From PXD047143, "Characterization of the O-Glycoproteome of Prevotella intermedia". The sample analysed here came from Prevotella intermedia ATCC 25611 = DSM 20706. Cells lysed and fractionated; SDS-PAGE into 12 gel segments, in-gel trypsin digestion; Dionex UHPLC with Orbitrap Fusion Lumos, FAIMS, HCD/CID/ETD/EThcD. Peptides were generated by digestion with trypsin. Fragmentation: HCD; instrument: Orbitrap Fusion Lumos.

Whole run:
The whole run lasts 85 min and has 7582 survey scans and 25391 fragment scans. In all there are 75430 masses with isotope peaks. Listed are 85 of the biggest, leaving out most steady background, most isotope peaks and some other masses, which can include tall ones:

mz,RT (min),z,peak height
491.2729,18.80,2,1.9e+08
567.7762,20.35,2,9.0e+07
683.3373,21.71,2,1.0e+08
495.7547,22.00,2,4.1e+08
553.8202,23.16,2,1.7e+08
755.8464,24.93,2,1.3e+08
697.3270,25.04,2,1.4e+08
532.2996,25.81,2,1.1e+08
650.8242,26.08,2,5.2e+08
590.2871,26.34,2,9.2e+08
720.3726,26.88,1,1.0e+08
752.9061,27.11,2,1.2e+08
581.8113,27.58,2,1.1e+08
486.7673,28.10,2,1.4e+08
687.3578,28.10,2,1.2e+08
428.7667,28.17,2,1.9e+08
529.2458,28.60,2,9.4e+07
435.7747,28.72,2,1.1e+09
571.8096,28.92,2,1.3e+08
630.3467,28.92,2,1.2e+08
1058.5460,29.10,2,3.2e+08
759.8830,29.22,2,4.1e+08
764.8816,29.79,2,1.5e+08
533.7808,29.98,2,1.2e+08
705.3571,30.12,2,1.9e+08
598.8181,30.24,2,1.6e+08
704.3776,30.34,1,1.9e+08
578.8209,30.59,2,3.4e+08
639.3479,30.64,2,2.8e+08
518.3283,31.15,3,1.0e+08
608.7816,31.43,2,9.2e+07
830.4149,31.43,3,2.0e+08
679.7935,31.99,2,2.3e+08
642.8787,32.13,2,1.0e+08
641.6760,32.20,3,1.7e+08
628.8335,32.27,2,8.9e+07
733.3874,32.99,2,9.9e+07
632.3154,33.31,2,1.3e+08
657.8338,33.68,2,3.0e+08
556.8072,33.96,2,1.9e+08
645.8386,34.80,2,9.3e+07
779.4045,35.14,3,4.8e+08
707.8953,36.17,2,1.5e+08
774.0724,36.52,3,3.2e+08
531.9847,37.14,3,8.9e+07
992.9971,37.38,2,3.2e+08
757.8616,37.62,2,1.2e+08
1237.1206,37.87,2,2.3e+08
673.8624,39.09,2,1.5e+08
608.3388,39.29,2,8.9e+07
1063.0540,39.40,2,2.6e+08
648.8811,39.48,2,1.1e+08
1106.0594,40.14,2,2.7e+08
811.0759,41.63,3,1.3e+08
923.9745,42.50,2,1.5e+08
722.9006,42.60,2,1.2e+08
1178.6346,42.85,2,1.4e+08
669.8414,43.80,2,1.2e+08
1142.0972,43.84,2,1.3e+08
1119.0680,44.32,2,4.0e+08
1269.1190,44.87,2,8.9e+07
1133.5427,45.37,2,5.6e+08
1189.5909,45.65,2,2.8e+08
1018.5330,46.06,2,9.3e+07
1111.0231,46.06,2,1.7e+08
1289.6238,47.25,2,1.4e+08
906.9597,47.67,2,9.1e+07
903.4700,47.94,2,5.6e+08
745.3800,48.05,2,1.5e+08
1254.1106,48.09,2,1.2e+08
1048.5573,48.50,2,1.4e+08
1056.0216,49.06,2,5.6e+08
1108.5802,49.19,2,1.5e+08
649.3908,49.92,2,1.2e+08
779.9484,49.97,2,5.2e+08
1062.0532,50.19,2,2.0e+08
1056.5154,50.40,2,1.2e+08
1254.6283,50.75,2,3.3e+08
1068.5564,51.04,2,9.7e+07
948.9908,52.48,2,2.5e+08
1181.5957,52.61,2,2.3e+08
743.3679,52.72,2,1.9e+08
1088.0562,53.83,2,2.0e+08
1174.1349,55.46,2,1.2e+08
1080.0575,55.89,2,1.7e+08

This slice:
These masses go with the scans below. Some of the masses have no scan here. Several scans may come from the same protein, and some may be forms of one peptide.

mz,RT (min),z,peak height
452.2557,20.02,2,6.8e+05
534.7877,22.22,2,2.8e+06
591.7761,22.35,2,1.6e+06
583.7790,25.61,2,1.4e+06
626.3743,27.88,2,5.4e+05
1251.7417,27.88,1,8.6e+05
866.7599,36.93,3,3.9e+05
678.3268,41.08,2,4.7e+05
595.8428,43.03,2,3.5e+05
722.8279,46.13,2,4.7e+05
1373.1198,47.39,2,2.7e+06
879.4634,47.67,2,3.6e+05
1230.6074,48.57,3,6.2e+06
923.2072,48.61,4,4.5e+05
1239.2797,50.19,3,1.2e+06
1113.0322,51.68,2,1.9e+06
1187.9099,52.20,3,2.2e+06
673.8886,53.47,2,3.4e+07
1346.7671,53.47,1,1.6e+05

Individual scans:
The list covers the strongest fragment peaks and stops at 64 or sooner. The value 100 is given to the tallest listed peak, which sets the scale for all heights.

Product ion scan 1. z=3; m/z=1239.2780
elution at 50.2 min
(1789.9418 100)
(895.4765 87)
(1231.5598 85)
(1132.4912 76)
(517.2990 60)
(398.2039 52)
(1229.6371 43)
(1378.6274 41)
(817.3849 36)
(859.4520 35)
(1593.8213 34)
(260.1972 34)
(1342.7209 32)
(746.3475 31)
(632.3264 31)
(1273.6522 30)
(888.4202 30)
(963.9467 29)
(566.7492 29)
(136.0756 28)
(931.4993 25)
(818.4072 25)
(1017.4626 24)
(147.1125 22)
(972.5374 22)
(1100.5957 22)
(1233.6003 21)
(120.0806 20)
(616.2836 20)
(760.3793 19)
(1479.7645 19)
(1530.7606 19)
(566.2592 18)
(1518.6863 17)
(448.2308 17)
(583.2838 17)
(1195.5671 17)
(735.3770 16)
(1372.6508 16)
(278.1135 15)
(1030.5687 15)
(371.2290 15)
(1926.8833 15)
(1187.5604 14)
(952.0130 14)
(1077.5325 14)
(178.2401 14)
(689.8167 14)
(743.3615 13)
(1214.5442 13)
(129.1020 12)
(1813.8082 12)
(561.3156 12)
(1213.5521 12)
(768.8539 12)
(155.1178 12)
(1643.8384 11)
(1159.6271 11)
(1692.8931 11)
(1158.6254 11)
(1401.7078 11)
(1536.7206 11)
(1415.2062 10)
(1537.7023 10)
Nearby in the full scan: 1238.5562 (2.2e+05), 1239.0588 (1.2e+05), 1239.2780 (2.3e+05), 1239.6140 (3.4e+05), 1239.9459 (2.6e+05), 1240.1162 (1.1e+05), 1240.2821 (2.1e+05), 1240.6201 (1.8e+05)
Assignments: 147.1125 (y1+ +K), 260.1972 (y2+ +I), 517.2990 (y5+ +GAE), 632.3264 (y6+ +D), 760.3793 (y7+ +Q), 859.4520 (y8+ +V), 972.5374 (y9+ +I), 1100.5957 (y10+ +Q), 1229.6371 (y11+ +E), 1342.7209 (y12+ +L), 1593.8213 (y15+ +GGH), 1692.8931 (y16+ +V), 1789.9418 (y17+ +P), 895.4765 (y17++), 952.0130 (y18++ +L), 155.1178 (b1+ +[Delta:H(2)C(2)]-K), 398.2039 (b4+ +GAD), 583.2838 (b6+ +GQ), 746.3475 (b7+ +Y), 817.3849 (b8+ +A), 888.4202 (b9+ +A), 1017.4626 (b10+ +E), 1132.4912 (b11+ +D), 566.7492 (b11++), 1231.5598 (b12+ +V), 616.2836 (b12++), 1378.6274 (b13+ +F), 689.8167 (b13++), 768.8539 (b15++ +GT), 1813.8082 (b17+ +YN), 1926.8833 (b18+ +L), 963.9467 (b18++), 1187.5604 (b23++), 1372.6508 (b26++ +LEQ), 129.1020 (y1-H2O+), 371.2290 (y3-H2O+), 743.3615 (y7-NH3+), 566.2592 (b6-NH3+), 1213.5521 (b12-H2O+), 1214.5442 (b12-NH3+), 1518.6863 (b15-H2O+), 1233.6003 (parent-NH3+++), 278.1135 (int. YN), 448.2308 (int. PVGGH), 561.3156 (int. PVGGHL), 120.0806 (immonium F), 136.0756 (immonium Y)
Candidate sequences:
- [Delta:H(2)C(2)]-KGADGQYAAEDVFGTYNLPVGGHLEQIVQDGAEIK: fairly confident

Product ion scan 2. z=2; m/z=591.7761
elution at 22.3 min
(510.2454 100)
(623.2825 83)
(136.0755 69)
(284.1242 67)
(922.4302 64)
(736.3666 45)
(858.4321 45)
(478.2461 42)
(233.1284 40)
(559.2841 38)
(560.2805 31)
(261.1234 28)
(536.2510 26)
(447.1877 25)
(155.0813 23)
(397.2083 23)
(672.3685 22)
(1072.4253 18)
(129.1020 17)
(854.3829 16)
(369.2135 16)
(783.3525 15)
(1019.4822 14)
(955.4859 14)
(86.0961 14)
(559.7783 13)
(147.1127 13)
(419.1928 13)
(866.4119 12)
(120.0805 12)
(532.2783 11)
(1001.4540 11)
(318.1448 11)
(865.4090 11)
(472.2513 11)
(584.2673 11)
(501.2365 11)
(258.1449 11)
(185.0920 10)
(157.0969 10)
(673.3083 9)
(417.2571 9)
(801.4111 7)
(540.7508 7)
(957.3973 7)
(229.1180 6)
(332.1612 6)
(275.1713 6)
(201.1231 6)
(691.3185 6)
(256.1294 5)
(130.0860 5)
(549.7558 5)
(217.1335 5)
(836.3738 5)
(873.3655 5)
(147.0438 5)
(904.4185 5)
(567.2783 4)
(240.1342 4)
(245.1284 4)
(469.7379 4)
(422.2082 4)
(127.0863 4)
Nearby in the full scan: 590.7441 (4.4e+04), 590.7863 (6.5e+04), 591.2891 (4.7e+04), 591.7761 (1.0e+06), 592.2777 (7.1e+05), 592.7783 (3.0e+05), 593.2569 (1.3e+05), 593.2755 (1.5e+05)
Assignments: 147.1127 (y1+ +K), 275.1713 (y2+ +Q), 422.2082 (y3+ +M[Oxidation]), 536.2510 (y5+ +GG), 623.2825 (y6+ +S), 736.3666 (y7+ +I), 865.4090 (y8+ +E), 922.4302 (y9+ +G), 1019.4822 (y10+ +P), 510.2454 (y10++), 261.1234 (b2+ +YP), 318.1448 (b3+ +G), 447.1877 (b4+ +E), 129.1020 (y1-H2O+), 130.0860 (y1-NH3+), 258.1449 (y2-NH3+), 472.2513 (y5-CH4SO+), 559.2841 (y6-CH4SO+), 672.3685 (y7-CH4SO+), 801.4111 (y8-CH4SO+), 858.4321 (y9-CH4SO+), 904.4185 (y9-H2O+), 955.4859 (y10-CH4SO+), 478.2461 (y10-CH4SO++), 501.2365 (y10-H2O++), 233.1284 (a2+), 419.1928 (a4+), 559.7783 (parent-CH4SO++), 127.0863 (int. PG-CO), 155.0813 (int. PG), 201.1231 (int. IS), 284.1242 (int. PGE), 397.2083 (int. PGEI), 86.0961 (immonium L/I), 136.0755 (immonium Y), 866.4119 (y8+ isotope)
Candidate sequences:
- YPGEISGGM[Oxidation]QK: confident

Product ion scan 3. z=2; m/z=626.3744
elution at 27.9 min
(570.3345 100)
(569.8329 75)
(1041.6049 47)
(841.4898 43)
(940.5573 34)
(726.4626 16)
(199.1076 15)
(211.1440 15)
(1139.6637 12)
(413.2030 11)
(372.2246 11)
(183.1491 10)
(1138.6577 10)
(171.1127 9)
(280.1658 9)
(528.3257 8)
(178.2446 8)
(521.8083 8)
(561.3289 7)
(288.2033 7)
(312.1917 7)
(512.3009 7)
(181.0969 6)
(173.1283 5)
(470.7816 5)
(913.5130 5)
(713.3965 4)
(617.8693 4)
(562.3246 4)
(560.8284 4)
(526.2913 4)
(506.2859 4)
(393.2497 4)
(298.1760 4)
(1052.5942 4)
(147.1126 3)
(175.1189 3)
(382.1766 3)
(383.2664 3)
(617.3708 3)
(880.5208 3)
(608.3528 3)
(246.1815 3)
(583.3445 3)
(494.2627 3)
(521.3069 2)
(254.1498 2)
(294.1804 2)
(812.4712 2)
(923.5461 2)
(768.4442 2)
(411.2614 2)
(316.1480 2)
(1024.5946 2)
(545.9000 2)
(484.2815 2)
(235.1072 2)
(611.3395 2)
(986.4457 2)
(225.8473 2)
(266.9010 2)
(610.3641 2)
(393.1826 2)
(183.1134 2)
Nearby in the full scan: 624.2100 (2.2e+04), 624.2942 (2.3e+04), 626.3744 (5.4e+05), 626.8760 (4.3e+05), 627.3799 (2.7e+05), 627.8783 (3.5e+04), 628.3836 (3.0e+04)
Assignments: 147.1126 (y1+ +K), 372.2246 (y4+ +PGA), 528.3257 (y5+ +R), 726.4626 (y7+ +VV), 841.4898 (y8+ +D), 940.5573 (y9+ +V), 470.7816 (y9++), 1041.6049 (y10+ +T), 521.3069 (y10++), 1138.6577 (y11+ +P), 569.8329 (y11++), 211.1440 (b2+ +IP), 312.1917 (b3+ +T), 411.2614 (b4+ +V), 526.2913 (b5+ +D), 880.5208 (b8+ +VVR), 610.3641 (y6-NH3+), 512.3009 (y10-H2O++), 560.8284 (y11-H2O++), 294.1804 (b3-H2O+), 393.2497 (b4-H2O+), 183.1491 (a2+), 383.2664 (a4+), 617.3708 (parent-H2O++), 171.1127 (int. PT-CO), 181.0969 (int. PT-H2O), 199.1076 (int. PT), 280.1658 (int. PTV-H2O), 298.1760 (int. PTV), 316.1480 (int. TVD), 413.2030 (int. PTVD), 611.3395 (int. PTVDVV), 570.3345 (y11++ isotope), 617.8693 (parent-H2O++ isotope), 1139.6637 (y11+ isotope)
Candidate sequences:
- IPTVDVVRPGAK: confident

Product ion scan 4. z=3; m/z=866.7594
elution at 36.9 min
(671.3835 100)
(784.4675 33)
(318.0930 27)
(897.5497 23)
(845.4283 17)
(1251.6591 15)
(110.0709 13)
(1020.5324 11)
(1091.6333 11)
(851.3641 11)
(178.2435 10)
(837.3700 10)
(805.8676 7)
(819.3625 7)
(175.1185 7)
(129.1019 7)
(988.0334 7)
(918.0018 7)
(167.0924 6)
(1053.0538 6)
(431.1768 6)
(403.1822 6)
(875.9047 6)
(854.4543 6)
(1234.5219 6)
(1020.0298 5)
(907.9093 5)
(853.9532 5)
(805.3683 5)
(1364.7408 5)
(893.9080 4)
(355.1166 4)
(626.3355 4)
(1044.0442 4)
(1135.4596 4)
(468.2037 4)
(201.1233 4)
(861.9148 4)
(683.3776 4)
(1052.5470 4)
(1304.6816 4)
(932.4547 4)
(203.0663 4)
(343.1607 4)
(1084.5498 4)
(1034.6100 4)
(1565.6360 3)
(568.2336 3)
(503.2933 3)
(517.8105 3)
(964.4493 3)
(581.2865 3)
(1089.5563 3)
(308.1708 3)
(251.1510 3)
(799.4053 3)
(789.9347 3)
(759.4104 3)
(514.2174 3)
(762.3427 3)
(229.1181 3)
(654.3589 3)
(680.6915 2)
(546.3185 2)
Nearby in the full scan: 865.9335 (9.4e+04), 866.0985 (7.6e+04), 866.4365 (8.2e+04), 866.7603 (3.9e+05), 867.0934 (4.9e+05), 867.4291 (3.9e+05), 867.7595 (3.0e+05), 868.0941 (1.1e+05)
Assignments: 175.1185 (y1+ +R), 503.2933 (y5+), 671.3835 (y7+ +PA), 784.4675 (y8+ +I), 897.5497 (y9+ +L), 1034.6100 (y10+ +H), 517.8105 (y10++), 1091.6333 (y11+ +G), 546.3185 (y11++), 1251.6591 (y12+ +C[Carbamidomethyl]), 626.3355 (y12++), 1364.7408 (y13+ +I), 853.9532 (y16++ +ENV), 918.0018 (y17++ +K), 1020.0298 (y19++ +GM[Oxidation]), 1084.5498 (y20++ +E), 799.4053 (y22+++ +DL), 203.0663 (b2+ +SD), 318.0930 (b3+ +D), 431.1768 (b4+ +L), 1135.4596 (b10+), 568.2336 (b10++), 1234.5219 (b11+ +V), 851.3641 (b15++), 907.9093 (b16++ +L), 964.4493 (b17++ +I), 654.3589 (y7-NH3+), 988.0334 (y19-CH4SO++), 1052.5470 (y20-CH4SO++), 403.1822 (a4+), 845.4283 (parent-CH4SO+++), 201.1233 (int. DL-CO), 229.1181 (int. DL), 251.1510 (int. HL), 308.1708 (int. GHL), 343.1607 (int. ENV), 355.1166 (int. C[Carbamidomethyl]GH), 468.2037 (int. IC[Carbamidomethyl]GH), 110.0709 (immonium H), 854.4543 (y16++ isotope), 1020.5324 (y19++ isotope), 1053.0538 (y20-CH4SO++ isotope)
Candidate sequences:
- SDDLEGM[Oxidation]KENVIC[Carbamidomethyl]GHLIPAGTGLR: confident

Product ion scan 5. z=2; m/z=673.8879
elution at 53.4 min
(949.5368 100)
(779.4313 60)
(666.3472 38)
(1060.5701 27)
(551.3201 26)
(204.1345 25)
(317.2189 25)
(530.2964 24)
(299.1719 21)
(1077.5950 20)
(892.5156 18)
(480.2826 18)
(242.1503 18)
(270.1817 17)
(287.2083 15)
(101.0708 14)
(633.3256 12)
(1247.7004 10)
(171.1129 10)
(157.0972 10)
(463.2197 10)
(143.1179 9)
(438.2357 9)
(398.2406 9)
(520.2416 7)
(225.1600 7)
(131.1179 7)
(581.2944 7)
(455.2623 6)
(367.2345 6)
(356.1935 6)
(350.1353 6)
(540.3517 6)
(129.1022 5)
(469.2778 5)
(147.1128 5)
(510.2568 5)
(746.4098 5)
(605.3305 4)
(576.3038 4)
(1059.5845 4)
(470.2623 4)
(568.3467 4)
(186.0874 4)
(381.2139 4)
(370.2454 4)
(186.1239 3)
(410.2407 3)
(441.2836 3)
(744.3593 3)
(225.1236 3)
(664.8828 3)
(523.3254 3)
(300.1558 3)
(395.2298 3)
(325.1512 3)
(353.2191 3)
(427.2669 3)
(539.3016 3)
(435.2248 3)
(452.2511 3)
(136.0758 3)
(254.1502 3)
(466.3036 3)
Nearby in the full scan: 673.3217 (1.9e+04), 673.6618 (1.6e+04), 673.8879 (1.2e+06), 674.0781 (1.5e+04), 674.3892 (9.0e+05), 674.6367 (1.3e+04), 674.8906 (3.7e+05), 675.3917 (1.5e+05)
Assignments: 147.1128 (y1+ +K), 204.1345 (y2+ +G), 317.2189 (y3+ +L), 480.2826 (y4+ +Y), 551.3201 (y5+ +A), 666.3472 (y6+ +D), 779.4313 (y7+ +I), 892.5156 (y8+ +I), 949.5368 (y9+ +G), 1077.5950 (y10+ +Q), 539.3016 (y10++), 1247.7004 (y12+ +GL), 157.0972 (b2+ +VG), 270.1817 (b3+ +L), 398.2406 (b4+ +Q), 455.2623 (b5+ +G), 568.3467 (b6+ +I), 186.1239 (y2-H2O+), 1059.5845 (y10-H2O+), 1060.5701 (y10-NH3+), 530.2964 (y10-H2O++), 381.2139 (b4-NH3+), 438.2357 (b5-NH3+), 129.1022 (a2+), 370.2454 (a4+), 427.2669 (a5+), 540.3517 (a6+), 664.8828 (parent-H2O++), 143.1179 (int. GL-CO), 171.1129 (int. GL), 186.0874 (int. QG), 242.1503 (int. LQ), 299.1719 (int. GLQ), 300.1558 (int. IDA), 350.1353 (int. DAY), 356.1935 (int. GLQG), 463.2197 (int. IDAY), 101.0708 (immonium Q), 136.0758 (immonium Y)
Candidate sequences:
- VGLQGIIDAYLGK: confident

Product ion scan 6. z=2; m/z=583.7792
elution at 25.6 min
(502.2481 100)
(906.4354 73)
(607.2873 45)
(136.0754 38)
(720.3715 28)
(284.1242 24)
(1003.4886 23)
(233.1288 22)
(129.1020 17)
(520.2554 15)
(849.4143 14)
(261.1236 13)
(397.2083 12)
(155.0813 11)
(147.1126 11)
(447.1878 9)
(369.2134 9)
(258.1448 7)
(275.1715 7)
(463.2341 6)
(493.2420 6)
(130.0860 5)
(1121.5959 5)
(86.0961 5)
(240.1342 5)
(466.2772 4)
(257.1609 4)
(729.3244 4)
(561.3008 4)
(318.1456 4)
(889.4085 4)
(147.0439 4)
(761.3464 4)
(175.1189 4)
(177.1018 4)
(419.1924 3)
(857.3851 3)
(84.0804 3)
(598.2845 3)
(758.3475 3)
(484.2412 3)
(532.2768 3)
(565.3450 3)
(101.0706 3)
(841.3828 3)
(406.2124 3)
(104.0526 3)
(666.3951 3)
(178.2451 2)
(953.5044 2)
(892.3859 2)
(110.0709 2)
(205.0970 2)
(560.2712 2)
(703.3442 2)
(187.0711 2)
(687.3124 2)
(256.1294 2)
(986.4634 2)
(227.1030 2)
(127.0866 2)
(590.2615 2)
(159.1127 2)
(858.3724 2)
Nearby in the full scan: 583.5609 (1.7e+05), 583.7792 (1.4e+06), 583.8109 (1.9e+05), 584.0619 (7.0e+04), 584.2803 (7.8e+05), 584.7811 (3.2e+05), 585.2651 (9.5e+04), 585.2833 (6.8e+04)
Relative to scan 2, this peptide measures about 15.99 Da lighter. The peaks in common include that scan's b2+, b3+, b4+, y1+ and y2+. Shifted by that mass: scan 2's y3+ to 406.2124, y5+ to 520.2554, y6+ to 607.2873, y7+ to 720.3715, y8+ to 849.4143.
Assignments: 147.1126 (y1+ +K), 275.1715 (y2+ +Q), 406.2124 (y3+ +M), 463.2341 (y4+ +G), 520.2554 (y5+ +G), 607.2873 (y6+ +S), 720.3715 (y7+ +I), 849.4143 (y8+ +E), 906.4354 (y9+ +G), 1003.4886 (y10+ +P), 502.2481 (y10++), 261.1236 (b2+ +YP), 318.1456 (b3+ +G), 447.1878 (b4+ +E), 560.2712 (b5+ +I), 761.3464 (b8+ +SGG), 892.3859 (b9+ +M), 129.1020 (y1-H2O+), 130.0860 (y1-NH3+), 257.1609 (y2-H2O+), 258.1448 (y2-NH3+), 590.2615 (y6-NH3+), 703.3442 (y7-NH3+), 889.4085 (y9-NH3+), 986.4634 (y10-NH3+), 493.2420 (y10-H2O++), 233.1288 (a2+), 419.1924 (a4+), 532.2768 (a5+), 127.0866 (int. PG-CO), 155.0813 (int. PG), 187.0711 (int. GE), 284.1242 (int. PGE), 397.2083 (int. PGEI), 484.2412 (int. PGEIS), 84.0804 (immonium K-NH3), 86.0961 (immonium L/I), 101.0706 (immonium Q), 104.0526 (immonium M), 136.0754 (immonium Y)
Candidate sequences:
- YPGEISGGMQK: confident

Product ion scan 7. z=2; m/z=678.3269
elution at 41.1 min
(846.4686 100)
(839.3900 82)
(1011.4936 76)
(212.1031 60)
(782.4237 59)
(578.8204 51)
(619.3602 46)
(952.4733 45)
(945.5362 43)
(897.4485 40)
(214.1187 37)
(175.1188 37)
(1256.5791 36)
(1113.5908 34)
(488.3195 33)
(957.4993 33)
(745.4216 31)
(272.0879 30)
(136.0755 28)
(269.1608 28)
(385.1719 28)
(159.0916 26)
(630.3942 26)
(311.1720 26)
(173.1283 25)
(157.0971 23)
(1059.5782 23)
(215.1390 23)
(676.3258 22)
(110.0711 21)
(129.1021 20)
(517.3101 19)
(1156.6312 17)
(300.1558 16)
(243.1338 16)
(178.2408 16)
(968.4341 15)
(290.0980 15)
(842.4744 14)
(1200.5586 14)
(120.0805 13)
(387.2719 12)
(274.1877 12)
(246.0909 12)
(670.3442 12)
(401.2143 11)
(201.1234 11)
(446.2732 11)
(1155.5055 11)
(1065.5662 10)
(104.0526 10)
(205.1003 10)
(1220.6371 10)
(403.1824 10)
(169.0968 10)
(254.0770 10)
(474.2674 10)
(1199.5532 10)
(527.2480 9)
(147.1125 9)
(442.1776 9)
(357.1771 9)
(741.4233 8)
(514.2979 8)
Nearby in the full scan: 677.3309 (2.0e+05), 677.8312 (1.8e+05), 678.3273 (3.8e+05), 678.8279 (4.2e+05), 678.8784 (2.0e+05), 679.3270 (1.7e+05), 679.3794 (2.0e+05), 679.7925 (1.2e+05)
Assignments: 175.1188 (y1+ +R), 274.1877 (y2+ +V), 387.2719 (y3+ +L), 488.3195 (y4+ +T), 619.3602 (y5+ +M), 782.4237 (y6+ +Y), 897.4485 (y7+ +D), 1011.4936 (y8+ +N), 1199.5532 (y10+ +GM), 1256.5791 (y11+ +G), 157.0971 (b2+ +VG), 214.1187 (b3+ +G), 442.1776 (b5-NH3+), 129.1021 (a2+), 246.0909 (int. GGM), 104.0526 (immonium M), 136.0755 (immonium Y), 1200.5586 (y10+ isotope)
Candidate sequences:
- VGGMNDYMTLVR: confident

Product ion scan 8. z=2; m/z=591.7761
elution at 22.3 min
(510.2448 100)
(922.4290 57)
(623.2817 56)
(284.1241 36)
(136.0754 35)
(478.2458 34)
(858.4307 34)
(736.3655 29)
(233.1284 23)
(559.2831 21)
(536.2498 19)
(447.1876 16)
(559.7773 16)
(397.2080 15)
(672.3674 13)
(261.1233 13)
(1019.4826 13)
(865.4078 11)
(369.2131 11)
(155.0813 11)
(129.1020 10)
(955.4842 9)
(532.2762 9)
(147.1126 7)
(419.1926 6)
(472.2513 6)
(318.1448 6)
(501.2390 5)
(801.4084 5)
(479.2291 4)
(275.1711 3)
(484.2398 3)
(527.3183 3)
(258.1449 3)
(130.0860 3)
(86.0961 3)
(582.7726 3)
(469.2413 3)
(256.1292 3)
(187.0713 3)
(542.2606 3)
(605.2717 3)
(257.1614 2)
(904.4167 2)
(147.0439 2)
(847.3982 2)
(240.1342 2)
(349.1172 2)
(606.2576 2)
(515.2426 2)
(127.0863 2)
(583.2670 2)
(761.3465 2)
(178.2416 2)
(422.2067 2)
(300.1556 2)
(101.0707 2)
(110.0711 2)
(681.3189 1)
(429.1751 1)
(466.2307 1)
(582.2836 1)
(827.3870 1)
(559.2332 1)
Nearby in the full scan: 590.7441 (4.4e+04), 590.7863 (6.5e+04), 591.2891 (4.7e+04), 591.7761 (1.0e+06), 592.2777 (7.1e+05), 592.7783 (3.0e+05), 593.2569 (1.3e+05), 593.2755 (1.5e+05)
Same precursor as scan 2 and at about the same time. Shared peaks include scan 2's y3+, y5+, y6+, y7+, y8+, y9+, y10+ and y10++.
Assignments: 147.1126 (y1+ +K), 275.1711 (y2+ +Q), 422.2067 (y3+ +M[Oxidation]), 479.2291 (y4+ +G), 536.2498 (y5+ +G), 623.2817 (y6+ +S), 736.3655 (y7+ +I), 865.4078 (y8+ +E), 922.4290 (y9+ +G), 1019.4826 (y10+ +P), 510.2448 (y10++), 261.1233 (b2+ +YP), 318.1448 (b3+ +G), 447.1876 (b4+ +E), 761.3465 (b8+), 129.1020 (y1-H2O+), 130.0860 (y1-NH3+), 257.1614 (y2-H2O+), 258.1449 (y2-NH3+), 472.2513 (y5-CH4SO+), 559.2831 (y6-CH4SO+), 605.2717 (y6-H2O+), 606.2576 (y6-NH3+), 672.3674 (y7-CH4SO+), 801.4084 (y8-CH4SO+), 847.3982 (y8-H2O+), 858.4307 (y9-CH4SO+), 904.4167 (y9-H2O+), 955.4842 (y10-CH4SO+), 478.2458 (y10-CH4SO++), 501.2390 (y10-H2O++), 429.1751 (b4-H2O+), 542.2606 (b5-H2O+), 233.1284 (a2+), 419.1926 (a4+), 559.7773 (parent-CH4SO++), 582.7726 (parent-H2O++), 583.2670 (parent-NH3++), 127.0863 (int. PG-CO), 155.0813 (int. PG), 187.0713 (int. GE), 284.1241 (int. PGE), 300.1556 (int. GEI), 349.1172 (int. SGGM[Oxidation]), 397.2080 (int. PGEI), 484.2398 (int. PGEIS), 86.0961 (immonium L/I), 101.0707 (immonium Q), 136.0754 (immonium Y)
Candidate sequences:
- YPGEISGGM[Oxidation]QK: confident

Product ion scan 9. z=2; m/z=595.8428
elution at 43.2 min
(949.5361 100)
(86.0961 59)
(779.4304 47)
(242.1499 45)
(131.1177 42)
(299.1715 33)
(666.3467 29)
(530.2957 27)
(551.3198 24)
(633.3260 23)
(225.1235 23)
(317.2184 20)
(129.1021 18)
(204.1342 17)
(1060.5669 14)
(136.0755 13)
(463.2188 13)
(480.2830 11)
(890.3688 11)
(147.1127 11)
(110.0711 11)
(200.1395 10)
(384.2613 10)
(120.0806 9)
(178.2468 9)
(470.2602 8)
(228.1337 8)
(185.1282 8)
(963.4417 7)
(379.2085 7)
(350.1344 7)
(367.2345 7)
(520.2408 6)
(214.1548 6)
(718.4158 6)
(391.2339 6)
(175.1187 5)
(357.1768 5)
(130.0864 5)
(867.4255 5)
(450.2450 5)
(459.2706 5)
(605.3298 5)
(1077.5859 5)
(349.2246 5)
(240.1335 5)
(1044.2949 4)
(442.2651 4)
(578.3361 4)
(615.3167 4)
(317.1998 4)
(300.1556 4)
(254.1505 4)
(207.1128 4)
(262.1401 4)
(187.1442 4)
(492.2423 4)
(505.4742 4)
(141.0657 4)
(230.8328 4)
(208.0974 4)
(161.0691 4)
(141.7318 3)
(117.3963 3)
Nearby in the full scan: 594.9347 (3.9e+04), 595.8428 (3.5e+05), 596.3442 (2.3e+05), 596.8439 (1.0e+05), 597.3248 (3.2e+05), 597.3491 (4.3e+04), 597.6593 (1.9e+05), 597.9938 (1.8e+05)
Against scan 5, this peptide measures about 156.09 Da lighter. Recurring here: scan 5's y2+, y3+, y4+, y5+, y6+, y7+, y9+ and y10+. Shifted by that mass: scan 5's b4+ to 242.1499 (b2+ here), b5+ to 299.1715 (b3+ here).
Assignments: 147.1127 (y1+ +K), 204.1342 (y2+ +G), 317.2184 (y3+ +L), 480.2830 (y4+ +Y), 551.3198 (y5+ +A), 666.3467 (y6+ +D), 779.4304 (y7+ +I), 949.5361 (y9+ +GI), 1077.5859 (y10+ +Q), 242.1499 (b2+ +LQ), 299.1715 (b3+ +G), 129.1021 (y1-H2O+), 130.0864 (y1-NH3+), 1060.5669 (y10-NH3+), 530.2957 (y10-H2O++), 225.1235 (b2-NH3+), 214.1548 (a2+), 300.1556 (int. IDA), 350.1344 (int. DAY), 463.2188 (int. IDAY), 86.0961 (immonium L/I), 136.0755 (immonium Y)
Candidate sequences:
- LQGIIDAYLGK: confident

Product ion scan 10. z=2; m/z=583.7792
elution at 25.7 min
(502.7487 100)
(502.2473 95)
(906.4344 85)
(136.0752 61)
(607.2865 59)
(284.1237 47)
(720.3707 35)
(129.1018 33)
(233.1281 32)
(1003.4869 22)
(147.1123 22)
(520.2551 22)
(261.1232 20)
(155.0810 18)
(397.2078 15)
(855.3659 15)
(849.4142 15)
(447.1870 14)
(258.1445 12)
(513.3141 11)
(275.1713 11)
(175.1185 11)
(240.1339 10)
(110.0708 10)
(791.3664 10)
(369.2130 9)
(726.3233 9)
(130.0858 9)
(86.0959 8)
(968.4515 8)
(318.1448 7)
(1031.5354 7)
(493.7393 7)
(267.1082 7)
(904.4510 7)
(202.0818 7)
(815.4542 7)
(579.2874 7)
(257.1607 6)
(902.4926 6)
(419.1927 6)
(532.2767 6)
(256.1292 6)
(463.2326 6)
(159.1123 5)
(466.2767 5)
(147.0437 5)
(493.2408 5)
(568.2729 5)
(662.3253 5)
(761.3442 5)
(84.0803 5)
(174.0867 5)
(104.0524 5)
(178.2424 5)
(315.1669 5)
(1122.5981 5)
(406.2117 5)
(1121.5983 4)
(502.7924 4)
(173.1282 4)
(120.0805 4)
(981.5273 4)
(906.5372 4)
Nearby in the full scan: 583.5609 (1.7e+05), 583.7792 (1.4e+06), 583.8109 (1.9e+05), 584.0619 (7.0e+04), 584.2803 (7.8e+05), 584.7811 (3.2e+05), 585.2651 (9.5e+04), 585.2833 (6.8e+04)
Same precursor as scan 6 and at about the same time. Recurring here: that scan's y4+, y5+, y6+, y7+, y8+, y9+, y10+ and y10++.
Assignments: 147.1123 (y1+ +K), 275.1713 (y2+ +Q), 406.2117 (y3+ +M), 463.2326 (y4+ +G), 520.2551 (y5+ +G), 607.2865 (y6+ +S), 720.3707 (y7+ +I), 849.4142 (y8+ +E), 906.4344 (y9+ +G), 1003.4869 (y10+ +P), 502.2473 (y10++), 261.1232 (b2+ +YP), 318.1448 (b3+ +G), 447.1870 (b4+ +E), 761.3442 (b8+), 129.1018 (y1-H2O+), 130.0858 (y1-NH3+), 257.1607 (y2-H2O+), 258.1445 (y2-NH3+), 493.2408 (y10-H2O++), 493.7393 (y10-NH3++), 233.1281 (a2+), 419.1927 (a4+), 155.0810 (int. PG), 202.0818 (int. SGG), 284.1237 (int. PGE), 315.1669 (int. ISGG), 397.2078 (int. PGEI), 84.0803 (immonium K-NH3), 86.0959 (immonium L/I), 104.0524 (immonium M), 136.0752 (immonium Y), 502.7487 (y10++ isotope)
Candidate sequences:
- YPGEISGGMQK: confident

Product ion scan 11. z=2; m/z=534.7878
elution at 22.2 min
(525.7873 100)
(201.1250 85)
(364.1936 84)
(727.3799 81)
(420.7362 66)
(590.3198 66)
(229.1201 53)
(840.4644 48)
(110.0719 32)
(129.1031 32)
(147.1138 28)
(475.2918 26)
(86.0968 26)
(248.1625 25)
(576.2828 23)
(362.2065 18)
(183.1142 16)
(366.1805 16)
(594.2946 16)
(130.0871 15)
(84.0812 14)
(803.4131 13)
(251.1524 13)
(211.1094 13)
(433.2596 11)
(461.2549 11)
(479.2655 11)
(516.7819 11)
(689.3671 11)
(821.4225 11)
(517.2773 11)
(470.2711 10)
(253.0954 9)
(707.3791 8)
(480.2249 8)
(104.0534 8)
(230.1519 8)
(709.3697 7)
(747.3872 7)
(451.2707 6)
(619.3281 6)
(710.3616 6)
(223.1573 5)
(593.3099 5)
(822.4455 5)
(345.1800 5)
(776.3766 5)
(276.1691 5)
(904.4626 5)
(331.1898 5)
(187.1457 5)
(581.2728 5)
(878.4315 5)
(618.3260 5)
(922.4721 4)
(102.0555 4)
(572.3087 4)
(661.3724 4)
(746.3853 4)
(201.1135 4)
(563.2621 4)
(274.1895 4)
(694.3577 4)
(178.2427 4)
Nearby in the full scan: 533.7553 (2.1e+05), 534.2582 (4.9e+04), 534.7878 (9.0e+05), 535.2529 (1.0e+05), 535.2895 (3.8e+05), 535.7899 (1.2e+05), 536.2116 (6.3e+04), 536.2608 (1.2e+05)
Assignments: 147.1138 (y1+ +K), 248.1625 (y2+ +T), 362.2065 (y3+ +N), 475.2918 (y4+ +I), 590.3198 (y5+ +D), 727.3799 (y6+ +H), 364.1936 (y6++), 840.4644 (y7+ +L), 420.7362 (y7++), 470.2711 (y8++ +V), 229.1201 (b2+ +EV), 479.2655 (b4+ +LH), 594.2946 (b5+ +D), 707.3791 (b6+ +I), 821.4225 (b7+ +N), 922.4721 (b8+ +T), 129.1031 (y1-H2O+), 130.0871 (y1-NH3+), 230.1519 (y2-H2O+), 345.1800 (y3-NH3+), 572.3087 (y5-H2O+), 709.3697 (y6-H2O+), 211.1094 (b2-H2O+), 461.2549 (b4-H2O+), 576.2828 (b5-H2O+), 689.3671 (b6-H2O+), 803.4131 (b7-H2O+), 904.4626 (b8-H2O+), 102.0555 (a1+), 201.1250 (a2+), 451.2707 (a4+), 525.7873 (parent-H2O++), 223.1573 (int. LH-CO), 251.1524 (int. LH), 253.0954 (int. HD), 366.1805 (int. LHD), 480.2249 (int. HDIN), 84.0812 (immonium K-NH3), 86.0968 (immonium L/I), 110.0719 (immonium H)
Candidate sequences:
- EVLHDINTK: confident

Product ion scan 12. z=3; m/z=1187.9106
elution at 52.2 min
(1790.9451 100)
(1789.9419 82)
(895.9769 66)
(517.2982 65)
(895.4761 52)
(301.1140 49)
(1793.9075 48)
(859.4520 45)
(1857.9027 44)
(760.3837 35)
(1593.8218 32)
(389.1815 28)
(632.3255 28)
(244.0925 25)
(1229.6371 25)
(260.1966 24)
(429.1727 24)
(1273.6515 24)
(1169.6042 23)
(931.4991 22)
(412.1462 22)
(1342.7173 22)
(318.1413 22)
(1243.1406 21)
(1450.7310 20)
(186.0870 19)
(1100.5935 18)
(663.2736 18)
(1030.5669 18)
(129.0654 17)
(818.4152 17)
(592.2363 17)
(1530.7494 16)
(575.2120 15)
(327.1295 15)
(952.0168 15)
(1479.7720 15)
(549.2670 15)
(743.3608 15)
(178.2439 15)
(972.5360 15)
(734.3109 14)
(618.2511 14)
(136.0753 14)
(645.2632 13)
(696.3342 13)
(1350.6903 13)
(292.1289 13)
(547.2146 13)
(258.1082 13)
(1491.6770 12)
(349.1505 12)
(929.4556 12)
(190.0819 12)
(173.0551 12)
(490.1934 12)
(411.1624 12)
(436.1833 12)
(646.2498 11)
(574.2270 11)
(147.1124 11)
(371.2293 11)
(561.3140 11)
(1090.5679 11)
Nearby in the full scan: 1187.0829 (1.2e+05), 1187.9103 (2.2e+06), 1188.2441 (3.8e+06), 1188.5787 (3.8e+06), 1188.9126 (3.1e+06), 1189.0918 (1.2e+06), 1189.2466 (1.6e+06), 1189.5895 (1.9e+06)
Against scan 1, the neutral mass is about 154.10 Da lighter. The peaks in common include that scan's y9+, y10+, y11+, y12+, y15+, y17+, y17++ and y18++. Shifted by that mass: that scan's b6+ to 429.1727 (b5+ here), b7+ to 592.2363 (b6+ here), b8+ to 663.2736 (b7+ here), b9+ to 734.3109 (b8+ here).
Assignments: 147.1124 (y1+ +K), 260.1966 (y2+ +I), 517.2982 (y5+ +GAE), 632.3255 (y6+ +D), 760.3837 (y7+ +Q), 859.4520 (y8+ +V), 972.5360 (y9+ +I), 1100.5935 (y10+ +Q), 1229.6371 (y11+ +E), 1342.7173 (y12+ +L), 1479.7720 (y13+ +H), 1593.8218 (y15+ +GG), 1789.9419 (y17+ +PV), 895.4761 (y17++), 952.0168 (y18++ +L), 1090.5679 (y20++ +YN), 1169.6042 (y22++ +GT), 1243.1406 (y23++ +F), 129.0654 (b2+ +GA), 244.0925 (b3+ +D), 301.1140 (b4+ +G), 429.1727 (b5+ +Q), 592.2363 (b6+ +Y), 663.2736 (b7+ +A), 734.3109 (b8+ +A), 371.2293 (y3-H2O+), 743.3608 (y7-NH3+), 411.1624 (b5-H2O+), 412.1462 (b5-NH3+), 574.2270 (b6-H2O+), 575.2120 (b6-NH3+), 645.2632 (b7-H2O+), 646.2498 (b7-NH3+), 173.0551 (int. DG), 186.0870 (int. GQ), 258.1082 (int. EQ), 292.1289 (int. QY), 349.1505 (int. GQY), 436.1833 (int. GTYN), 561.3140 (int. PVGGHL), 136.0753 (immonium Y), 895.9769 (y17++ isotope), 1790.9451 (y17+ isotope)
Candidate sequences:
- GADGQYAAEDVFGTYNLPVGGHLEQIVQDGAEIK: confident

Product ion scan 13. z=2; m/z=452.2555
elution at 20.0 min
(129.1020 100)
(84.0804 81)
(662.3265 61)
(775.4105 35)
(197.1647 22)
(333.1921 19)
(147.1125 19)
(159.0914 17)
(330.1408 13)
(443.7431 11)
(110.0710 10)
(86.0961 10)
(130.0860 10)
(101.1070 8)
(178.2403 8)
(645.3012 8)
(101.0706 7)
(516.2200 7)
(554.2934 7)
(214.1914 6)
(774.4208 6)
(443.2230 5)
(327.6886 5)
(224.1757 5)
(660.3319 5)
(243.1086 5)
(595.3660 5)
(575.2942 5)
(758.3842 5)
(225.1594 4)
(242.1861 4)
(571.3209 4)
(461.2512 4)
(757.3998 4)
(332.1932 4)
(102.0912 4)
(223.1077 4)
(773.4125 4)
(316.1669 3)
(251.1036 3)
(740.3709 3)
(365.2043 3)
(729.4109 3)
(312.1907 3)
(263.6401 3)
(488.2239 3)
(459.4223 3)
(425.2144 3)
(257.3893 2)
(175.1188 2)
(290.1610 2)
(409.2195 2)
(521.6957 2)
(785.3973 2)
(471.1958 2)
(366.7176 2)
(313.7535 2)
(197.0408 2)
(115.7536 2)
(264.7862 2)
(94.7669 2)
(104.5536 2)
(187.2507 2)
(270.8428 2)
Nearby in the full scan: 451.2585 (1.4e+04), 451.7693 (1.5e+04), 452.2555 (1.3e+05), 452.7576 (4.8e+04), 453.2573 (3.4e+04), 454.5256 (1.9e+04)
Assignments: 147.1125 (y1+ +K), 333.1921 (y2+ +W), 461.2512 (y3+ +Q), 575.2942 (y4+ +N), 662.3265 (y5+ +S), 775.4105 (y6+ +I), 242.1861 (b2+ +KI), 571.3209 (b5+ +SNQ), 757.3998 (b6+ +W), 129.1020 (y1-H2O+), 130.0860 (y1-NH3+), 316.1669 (y2-NH3+), 645.3012 (y5-NH3+), 758.3842 (y6-NH3+), 224.1757 (b2-H2O+), 225.1594 (b2-NH3+), 312.1907 (b3-NH3+), 554.2934 (b5-NH3+), 740.3709 (b6-NH3+), 101.1070 (a1+), 214.1914 (a2+), 443.7431 (parent-NH3++), 243.1086 (int. NQ), 330.1408 (int. SNQ), 443.2230 (int. ISNQ), 516.2200 (int. SNQW), 84.0804 (immonium K-NH3), 86.0961 (immonium L/I), 101.0706 (immonium Q), 159.0914 (immonium W)
Candidate sequences:
- KISNQWK: confident

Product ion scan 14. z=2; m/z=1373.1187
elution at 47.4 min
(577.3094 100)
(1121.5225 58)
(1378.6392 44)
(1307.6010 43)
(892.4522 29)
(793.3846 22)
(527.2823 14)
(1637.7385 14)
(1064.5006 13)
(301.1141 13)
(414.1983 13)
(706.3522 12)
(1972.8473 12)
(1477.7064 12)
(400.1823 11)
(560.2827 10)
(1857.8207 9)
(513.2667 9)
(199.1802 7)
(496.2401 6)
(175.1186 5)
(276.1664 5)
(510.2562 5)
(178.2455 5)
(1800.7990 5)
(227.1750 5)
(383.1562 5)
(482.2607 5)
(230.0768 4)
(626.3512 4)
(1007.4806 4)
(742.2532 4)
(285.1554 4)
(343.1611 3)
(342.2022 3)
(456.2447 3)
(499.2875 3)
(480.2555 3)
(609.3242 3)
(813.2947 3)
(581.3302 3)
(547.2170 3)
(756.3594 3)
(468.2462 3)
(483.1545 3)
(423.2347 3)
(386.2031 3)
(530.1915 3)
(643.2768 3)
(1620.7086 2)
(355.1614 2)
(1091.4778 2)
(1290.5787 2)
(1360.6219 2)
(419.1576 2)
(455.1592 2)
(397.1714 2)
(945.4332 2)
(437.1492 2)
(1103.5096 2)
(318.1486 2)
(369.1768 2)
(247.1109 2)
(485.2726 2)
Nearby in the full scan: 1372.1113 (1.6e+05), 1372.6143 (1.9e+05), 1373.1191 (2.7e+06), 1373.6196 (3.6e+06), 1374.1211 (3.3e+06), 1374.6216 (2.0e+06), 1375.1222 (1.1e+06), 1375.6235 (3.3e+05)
Assignments: 175.1186 (y1+ +R), 276.1664 (y2+ +T), 423.2347 (y3+ +F), 480.2555 (y4+ +G), 577.3094 (y5+ +P), 706.3522 (y6+ +E), 793.3846 (y7+ +S), 892.4522 (y8+ +V), 1007.4806 (y9+ +D), 1064.5006 (y10+ +G), 1121.5225 (y11+ +G), 1307.6010 (y12+ +W), 1378.6392 (y13+ +A), 1477.7064 (y14+ +V), 1637.7385 (y15+ +C[Carbamidomethyl]), 1800.7990 (y16+ +Y), 1857.8207 (y17+ +G), 1972.8473 (y18+ +N[Deamidated]), 227.1750 (b2+ +II), 342.2022 (b3+ +D), 456.2447 (b4+ +N), 527.2823 (b5+ +A), 626.3512 (b6+ +V), 945.4332 (b9+ +M[Oxidation]N[Deamidated]G), 560.2827 (y5-NH3+), 1103.5096 (y11-H2O+), 1290.5787 (y12-NH3+), 1360.6219 (y13-H2O+), 1620.7086 (y15-NH3+), 510.2562 (b5-NH3+), 609.3242 (b6-NH3+), 756.3594 (b7-NH3+), 1091.4778 (b10-NH3+), 199.1802 (a2+), 499.2875 (a5+), 230.0768 (int. DN), 247.1109 (int. VM[Oxidation]), 285.1554 (int. NAV), 301.1141 (int. DNA), 318.1486 (int. AVM[Oxidation]), 343.1611 (int. IDN), 400.1823 (int. DNAV), 414.1983 (int. IDNA), 419.1576 (int. VM[Oxidation]N[Deamidated]G), 483.1545 (int. M[Oxidation]N[Deamidated]GY)
Candidate sequences:
- IIDNAVM[Oxidation]N[Deamidated]GYC[Carbamidomethyl]VAWGGDVSEPGFTR: confident

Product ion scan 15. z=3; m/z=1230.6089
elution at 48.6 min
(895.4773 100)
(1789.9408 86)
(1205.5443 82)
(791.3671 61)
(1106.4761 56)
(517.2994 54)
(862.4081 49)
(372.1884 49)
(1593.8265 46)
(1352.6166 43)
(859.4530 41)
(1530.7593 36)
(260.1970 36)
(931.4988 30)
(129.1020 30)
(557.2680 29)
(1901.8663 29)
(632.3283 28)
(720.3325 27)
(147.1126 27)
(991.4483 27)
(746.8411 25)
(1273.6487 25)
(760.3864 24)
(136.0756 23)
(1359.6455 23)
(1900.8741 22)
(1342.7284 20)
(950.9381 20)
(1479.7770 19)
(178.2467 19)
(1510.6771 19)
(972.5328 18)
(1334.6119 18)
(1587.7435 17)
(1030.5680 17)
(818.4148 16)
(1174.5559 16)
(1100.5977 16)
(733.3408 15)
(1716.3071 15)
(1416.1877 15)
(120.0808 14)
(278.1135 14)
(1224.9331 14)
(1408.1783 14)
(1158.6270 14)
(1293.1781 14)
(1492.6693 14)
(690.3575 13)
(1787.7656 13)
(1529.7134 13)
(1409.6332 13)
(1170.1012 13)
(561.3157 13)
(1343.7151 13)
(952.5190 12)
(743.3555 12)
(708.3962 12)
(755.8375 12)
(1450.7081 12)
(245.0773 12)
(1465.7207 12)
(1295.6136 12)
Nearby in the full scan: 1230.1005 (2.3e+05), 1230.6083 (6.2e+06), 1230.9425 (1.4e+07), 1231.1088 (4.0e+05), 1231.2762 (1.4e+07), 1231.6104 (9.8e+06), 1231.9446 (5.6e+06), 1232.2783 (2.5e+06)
Relative to scan 1, this peptide measures about 26.01 Da lighter. The peaks in common include that scan's y7+, y8+, y9+, y10+, y12+, y15+, y17+ and y17++. Moved by the same mass: scan 1's b4+ to 372.1884, b6+ to 557.2680, b7+ to 720.3325, b8+ to 791.3671, b9+ to 862.4081.
Assignments: 147.1126 (y1+ +K), 260.1970 (y2+ +I), 517.2994 (y5+ +GAE), 632.3283 (y6+ +D), 760.3864 (y7+ +Q), 859.4530 (y8+ +V), 972.5328 (y9+ +I), 1100.5977 (y10+ +Q), 1342.7284 (y12+ +LE), 1479.7770 (y13+ +H), 1593.8265 (y15+ +GG), 1789.9408 (y17+ +PV), 895.4773 (y17++), 372.1884 (b4+), 557.2680 (b6+ +GQ), 720.3325 (b7+ +Y), 791.3671 (b8+ +A), 862.4081 (b9+ +A), 991.4483 (b10+ +E), 1106.4761 (b11+ +D), 1205.5443 (b12+ +V), 1352.6166 (b13+ +F), 1409.6332 (b14+ +G), 1510.6771 (b15+ +T), 755.8375 (b15++), 1900.8741 (b18+ +YNL), 950.9381 (b18++), 1174.5559 (b23++), 1295.6136 (b25++ +LE), 1359.6455 (b26++ +Q), 1416.1877 (b27++ +I), 1465.7207 (b28++ +V), 129.1020 (y1-H2O+), 743.3555 (y7-NH3+), 120.0808 (b3-H2O++), 1334.6119 (b13-H2O+), 1492.6693 (b15-H2O+), 746.8411 (b15-H2O++), 1224.9331 (parent-NH3+++), 245.0773 (int. ED), 278.1135 (int. YN), 561.3157 (int. PVGGHL), 136.0756 (immonium Y), 1901.8663 (b18+ isotope)
Candidate sequences:
- KGADGQYAAEDVFGTYNLPVGGHLEQIVQDGAEIK: confident

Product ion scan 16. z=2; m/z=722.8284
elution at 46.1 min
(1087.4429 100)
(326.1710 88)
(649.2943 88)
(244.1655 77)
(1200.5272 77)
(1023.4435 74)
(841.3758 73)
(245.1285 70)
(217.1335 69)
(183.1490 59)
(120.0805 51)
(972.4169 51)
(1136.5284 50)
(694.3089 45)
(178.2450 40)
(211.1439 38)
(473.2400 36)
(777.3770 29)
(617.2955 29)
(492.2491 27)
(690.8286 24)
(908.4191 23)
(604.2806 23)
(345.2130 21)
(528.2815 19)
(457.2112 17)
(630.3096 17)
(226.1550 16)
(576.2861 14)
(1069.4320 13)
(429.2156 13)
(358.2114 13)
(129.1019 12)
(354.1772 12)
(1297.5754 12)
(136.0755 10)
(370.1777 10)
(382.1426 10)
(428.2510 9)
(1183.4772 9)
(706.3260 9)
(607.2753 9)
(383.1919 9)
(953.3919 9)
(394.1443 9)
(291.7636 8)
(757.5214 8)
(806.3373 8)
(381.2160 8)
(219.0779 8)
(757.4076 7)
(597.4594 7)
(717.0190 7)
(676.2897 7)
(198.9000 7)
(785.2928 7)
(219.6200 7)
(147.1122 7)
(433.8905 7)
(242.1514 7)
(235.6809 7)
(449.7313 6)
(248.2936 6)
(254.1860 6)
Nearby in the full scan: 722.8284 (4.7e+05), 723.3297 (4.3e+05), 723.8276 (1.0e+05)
Assignments: 147.1122 (y1+ +K), 244.1655 (y2+ +P), 345.2130 (y3+ +T), 492.2491 (y4+ +M[Oxidation]), 607.2753 (y5+ +D), 694.3089 (y6+ +S), 841.3758 (y7+ +F), 972.4169 (y8+ +M), 1087.4429 (y9+ +D), 1200.5272 (y10+ +L), 1297.5754 (y11+ +P), 649.2943 (y11++), 245.1285 (b2+ +FP), 358.2114 (b3+ +L), 473.2400 (b4+ +D), 604.2806 (b5+ +M), 129.1019 (y1-H2O+), 226.1550 (y2-H2O+), 428.2510 (y4-CH4SO+), 630.3096 (y6-CH4SO+), 777.3770 (y7-CH4SO+), 908.4191 (y8-CH4SO+), 1023.4435 (y9-CH4SO+), 1069.4320 (y9-H2O+), 1136.5284 (y10-CH4SO+), 617.2955 (y11-CH4SO++), 1183.4772 (b10-H2O+), 217.1335 (a2+), 576.2861 (a5+), 690.8286 (parent-CH4SO++), 183.1490 (int. PL-CO), 211.1439 (int. PL), 326.1710 (int. PLD), 394.1443 (int. DMF), 457.2112 (int. PLDM), 120.0805 (immonium F)
Candidate sequences:
- FPLDMFSDM[Oxidation]TPK: confident

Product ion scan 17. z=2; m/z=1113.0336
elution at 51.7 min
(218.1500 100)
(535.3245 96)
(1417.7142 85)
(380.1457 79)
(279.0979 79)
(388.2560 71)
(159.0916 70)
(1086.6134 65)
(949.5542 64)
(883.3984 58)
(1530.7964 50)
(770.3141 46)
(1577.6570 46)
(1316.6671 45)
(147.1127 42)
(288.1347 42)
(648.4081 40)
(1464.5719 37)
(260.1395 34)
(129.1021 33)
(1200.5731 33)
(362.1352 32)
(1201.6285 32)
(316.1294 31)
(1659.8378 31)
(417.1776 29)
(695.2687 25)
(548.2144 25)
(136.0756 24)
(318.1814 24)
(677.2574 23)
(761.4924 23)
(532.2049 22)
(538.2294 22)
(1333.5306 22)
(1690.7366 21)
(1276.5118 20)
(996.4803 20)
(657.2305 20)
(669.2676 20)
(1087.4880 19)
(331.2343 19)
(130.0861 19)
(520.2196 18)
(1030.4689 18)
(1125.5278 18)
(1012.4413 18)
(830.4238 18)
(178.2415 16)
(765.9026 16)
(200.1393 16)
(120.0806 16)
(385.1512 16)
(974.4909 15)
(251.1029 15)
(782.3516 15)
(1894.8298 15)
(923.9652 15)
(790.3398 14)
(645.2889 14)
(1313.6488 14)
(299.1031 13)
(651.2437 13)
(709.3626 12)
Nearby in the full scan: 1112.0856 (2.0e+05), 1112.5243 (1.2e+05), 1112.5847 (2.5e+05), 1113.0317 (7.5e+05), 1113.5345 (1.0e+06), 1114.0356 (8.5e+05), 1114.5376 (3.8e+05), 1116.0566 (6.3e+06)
Assignments: 147.1127 (y1+ +K), 218.1500 (y2+ +A), 331.2343 (y3+ +I), 388.2560 (y4+ +G), 535.3245 (y5+ +F), 648.4081 (y6+ +I), 761.4924 (y7+ +L), 949.5542 (y9+ +GM), 1086.6134 (y10+ +H), 1316.6671 (y12+ +DD), 1417.7142 (y13+ +T), 709.3626 (y13++), 1530.7964 (y14+ +L), 765.9026 (y14++), 1659.8378 (y15+ +E), 830.4238 (y15++), 279.0979 (b2+ +YD), 380.1457 (b3+ +T), 695.2687 (b5+ +WE), 1276.5118 (b10+), 1333.5306 (b11+ +G), 1464.5719 (b12+ +M), 1577.6570 (b13+ +L), 1690.7366 (b14+ +I), 1894.8298 (b16+ +FG), 129.1021 (y1-H2O+), 130.0861 (y1-NH3+), 200.1393 (y2-H2O+), 362.1352 (b3-H2O+), 548.2144 (b4-H2O+), 677.2574 (b5-H2O+), 790.3398 (b6-H2O+), 251.1029 (a2+), 260.1395 (int. TW-CO), 288.1347 (int. TW), 316.1294 (int. WE), 318.1814 (int. IFG), 417.1776 (int. TWE), 532.2049 (int. DTWE), 120.0806 (immonium F), 136.0756 (immonium Y), 159.0916 (immonium W)
Candidate sequences:
- YDTWELTDDHGMLIFGIAK: confident

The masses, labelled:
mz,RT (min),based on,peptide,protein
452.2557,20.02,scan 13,KISNQWK,Aminopeptidase (A0A1P8JLC5)
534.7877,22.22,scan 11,EVLHDINTK,ABC transporter ATP-binding protein (A0A0S3ULL5)
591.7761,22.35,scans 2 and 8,YPGEISGGM[Oxidation]QK,ABC transporter ATP-binding protein (A0A0S3ULL5)
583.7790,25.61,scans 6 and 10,YPGEISGGMQK,ABC transporter ATP-binding protein (A0A0S3ULL5)
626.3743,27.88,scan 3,IPTVDVVRPGAK,rpoC
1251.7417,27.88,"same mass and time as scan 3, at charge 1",IPTVDVVRPGAK,rpoC
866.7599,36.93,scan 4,SDDLEGM[Oxidation]KENVIC[Carbamidomethyl]GHLIPAGTGLR,rpoC
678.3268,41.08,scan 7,VGGMNDYMTLVR,Uncharacterized protein (A0A2D3L894)
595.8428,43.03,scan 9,LQGIIDAYLGK,Aminopeptidase (A0A1P8JLC5)
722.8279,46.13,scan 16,FPLDMFSDM[Oxidation]TPK,ABC transporter ATP-binding protein (A0A0S3ULL5)
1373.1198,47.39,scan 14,IIDNAVM[Oxidation]N[Deamidated]GYC[Carbamidomethyl]VAWGGDVSEPGFTR,Aminopeptidase (A0A1P8JLC5)
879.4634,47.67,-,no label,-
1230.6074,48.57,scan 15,KGADGQYAAEDVFGTYNLPVGGHLEQIVQDGAEIK,rpoC
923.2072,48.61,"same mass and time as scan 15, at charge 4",KGADGQYAAEDVFGTYNLPVGGHLEQIVQDGAEIK,rpoC
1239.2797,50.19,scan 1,[Delta:H(2)C(2)]-KGADGQYAAEDVFGTYNLPVGGHLEQIVQDGAEIK,rpoC
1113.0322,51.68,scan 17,YDTWELTDDHGMLIFGIAK,Aminopeptidase (A0A1P8JLC5)
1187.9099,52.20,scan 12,GADGQYAAEDVFGTYNLPVGGHLEQIVQDGAEIK,rpoC
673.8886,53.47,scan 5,VGLQGIIDAYLGK,Aminopeptidase (A0A1P8JLC5)
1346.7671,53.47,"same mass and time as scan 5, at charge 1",VGLQGIIDAYLGK,Aminopeptidase (A0A1P8JLC5)

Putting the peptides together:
- Scans 1, 3, 4, 12 and 15: 4 peptides of DNA-directed RNA polymerase subunit beta' (rpoC, A0A2G9IHY2). These scans cover residues 1086-1132 and 1397-1420 of its 1454 residues.
- Scans 2, 6, 8, 10, 11 and 16: 3 peptides of ABC transporter ATP-binding protein (CTI16_01615, A0A0S3ULL5). These scans cover residues 15-23, 101-112 and 134-144 of its 255 residues.
- Scans 5, 9, 13, 14 and 17: 5 peptides of Aminopeptidase (CTM50_04855, A0A1P8JLC5). These scans cover residues 162-181, 248-272 and 328-346 of its 401 residues.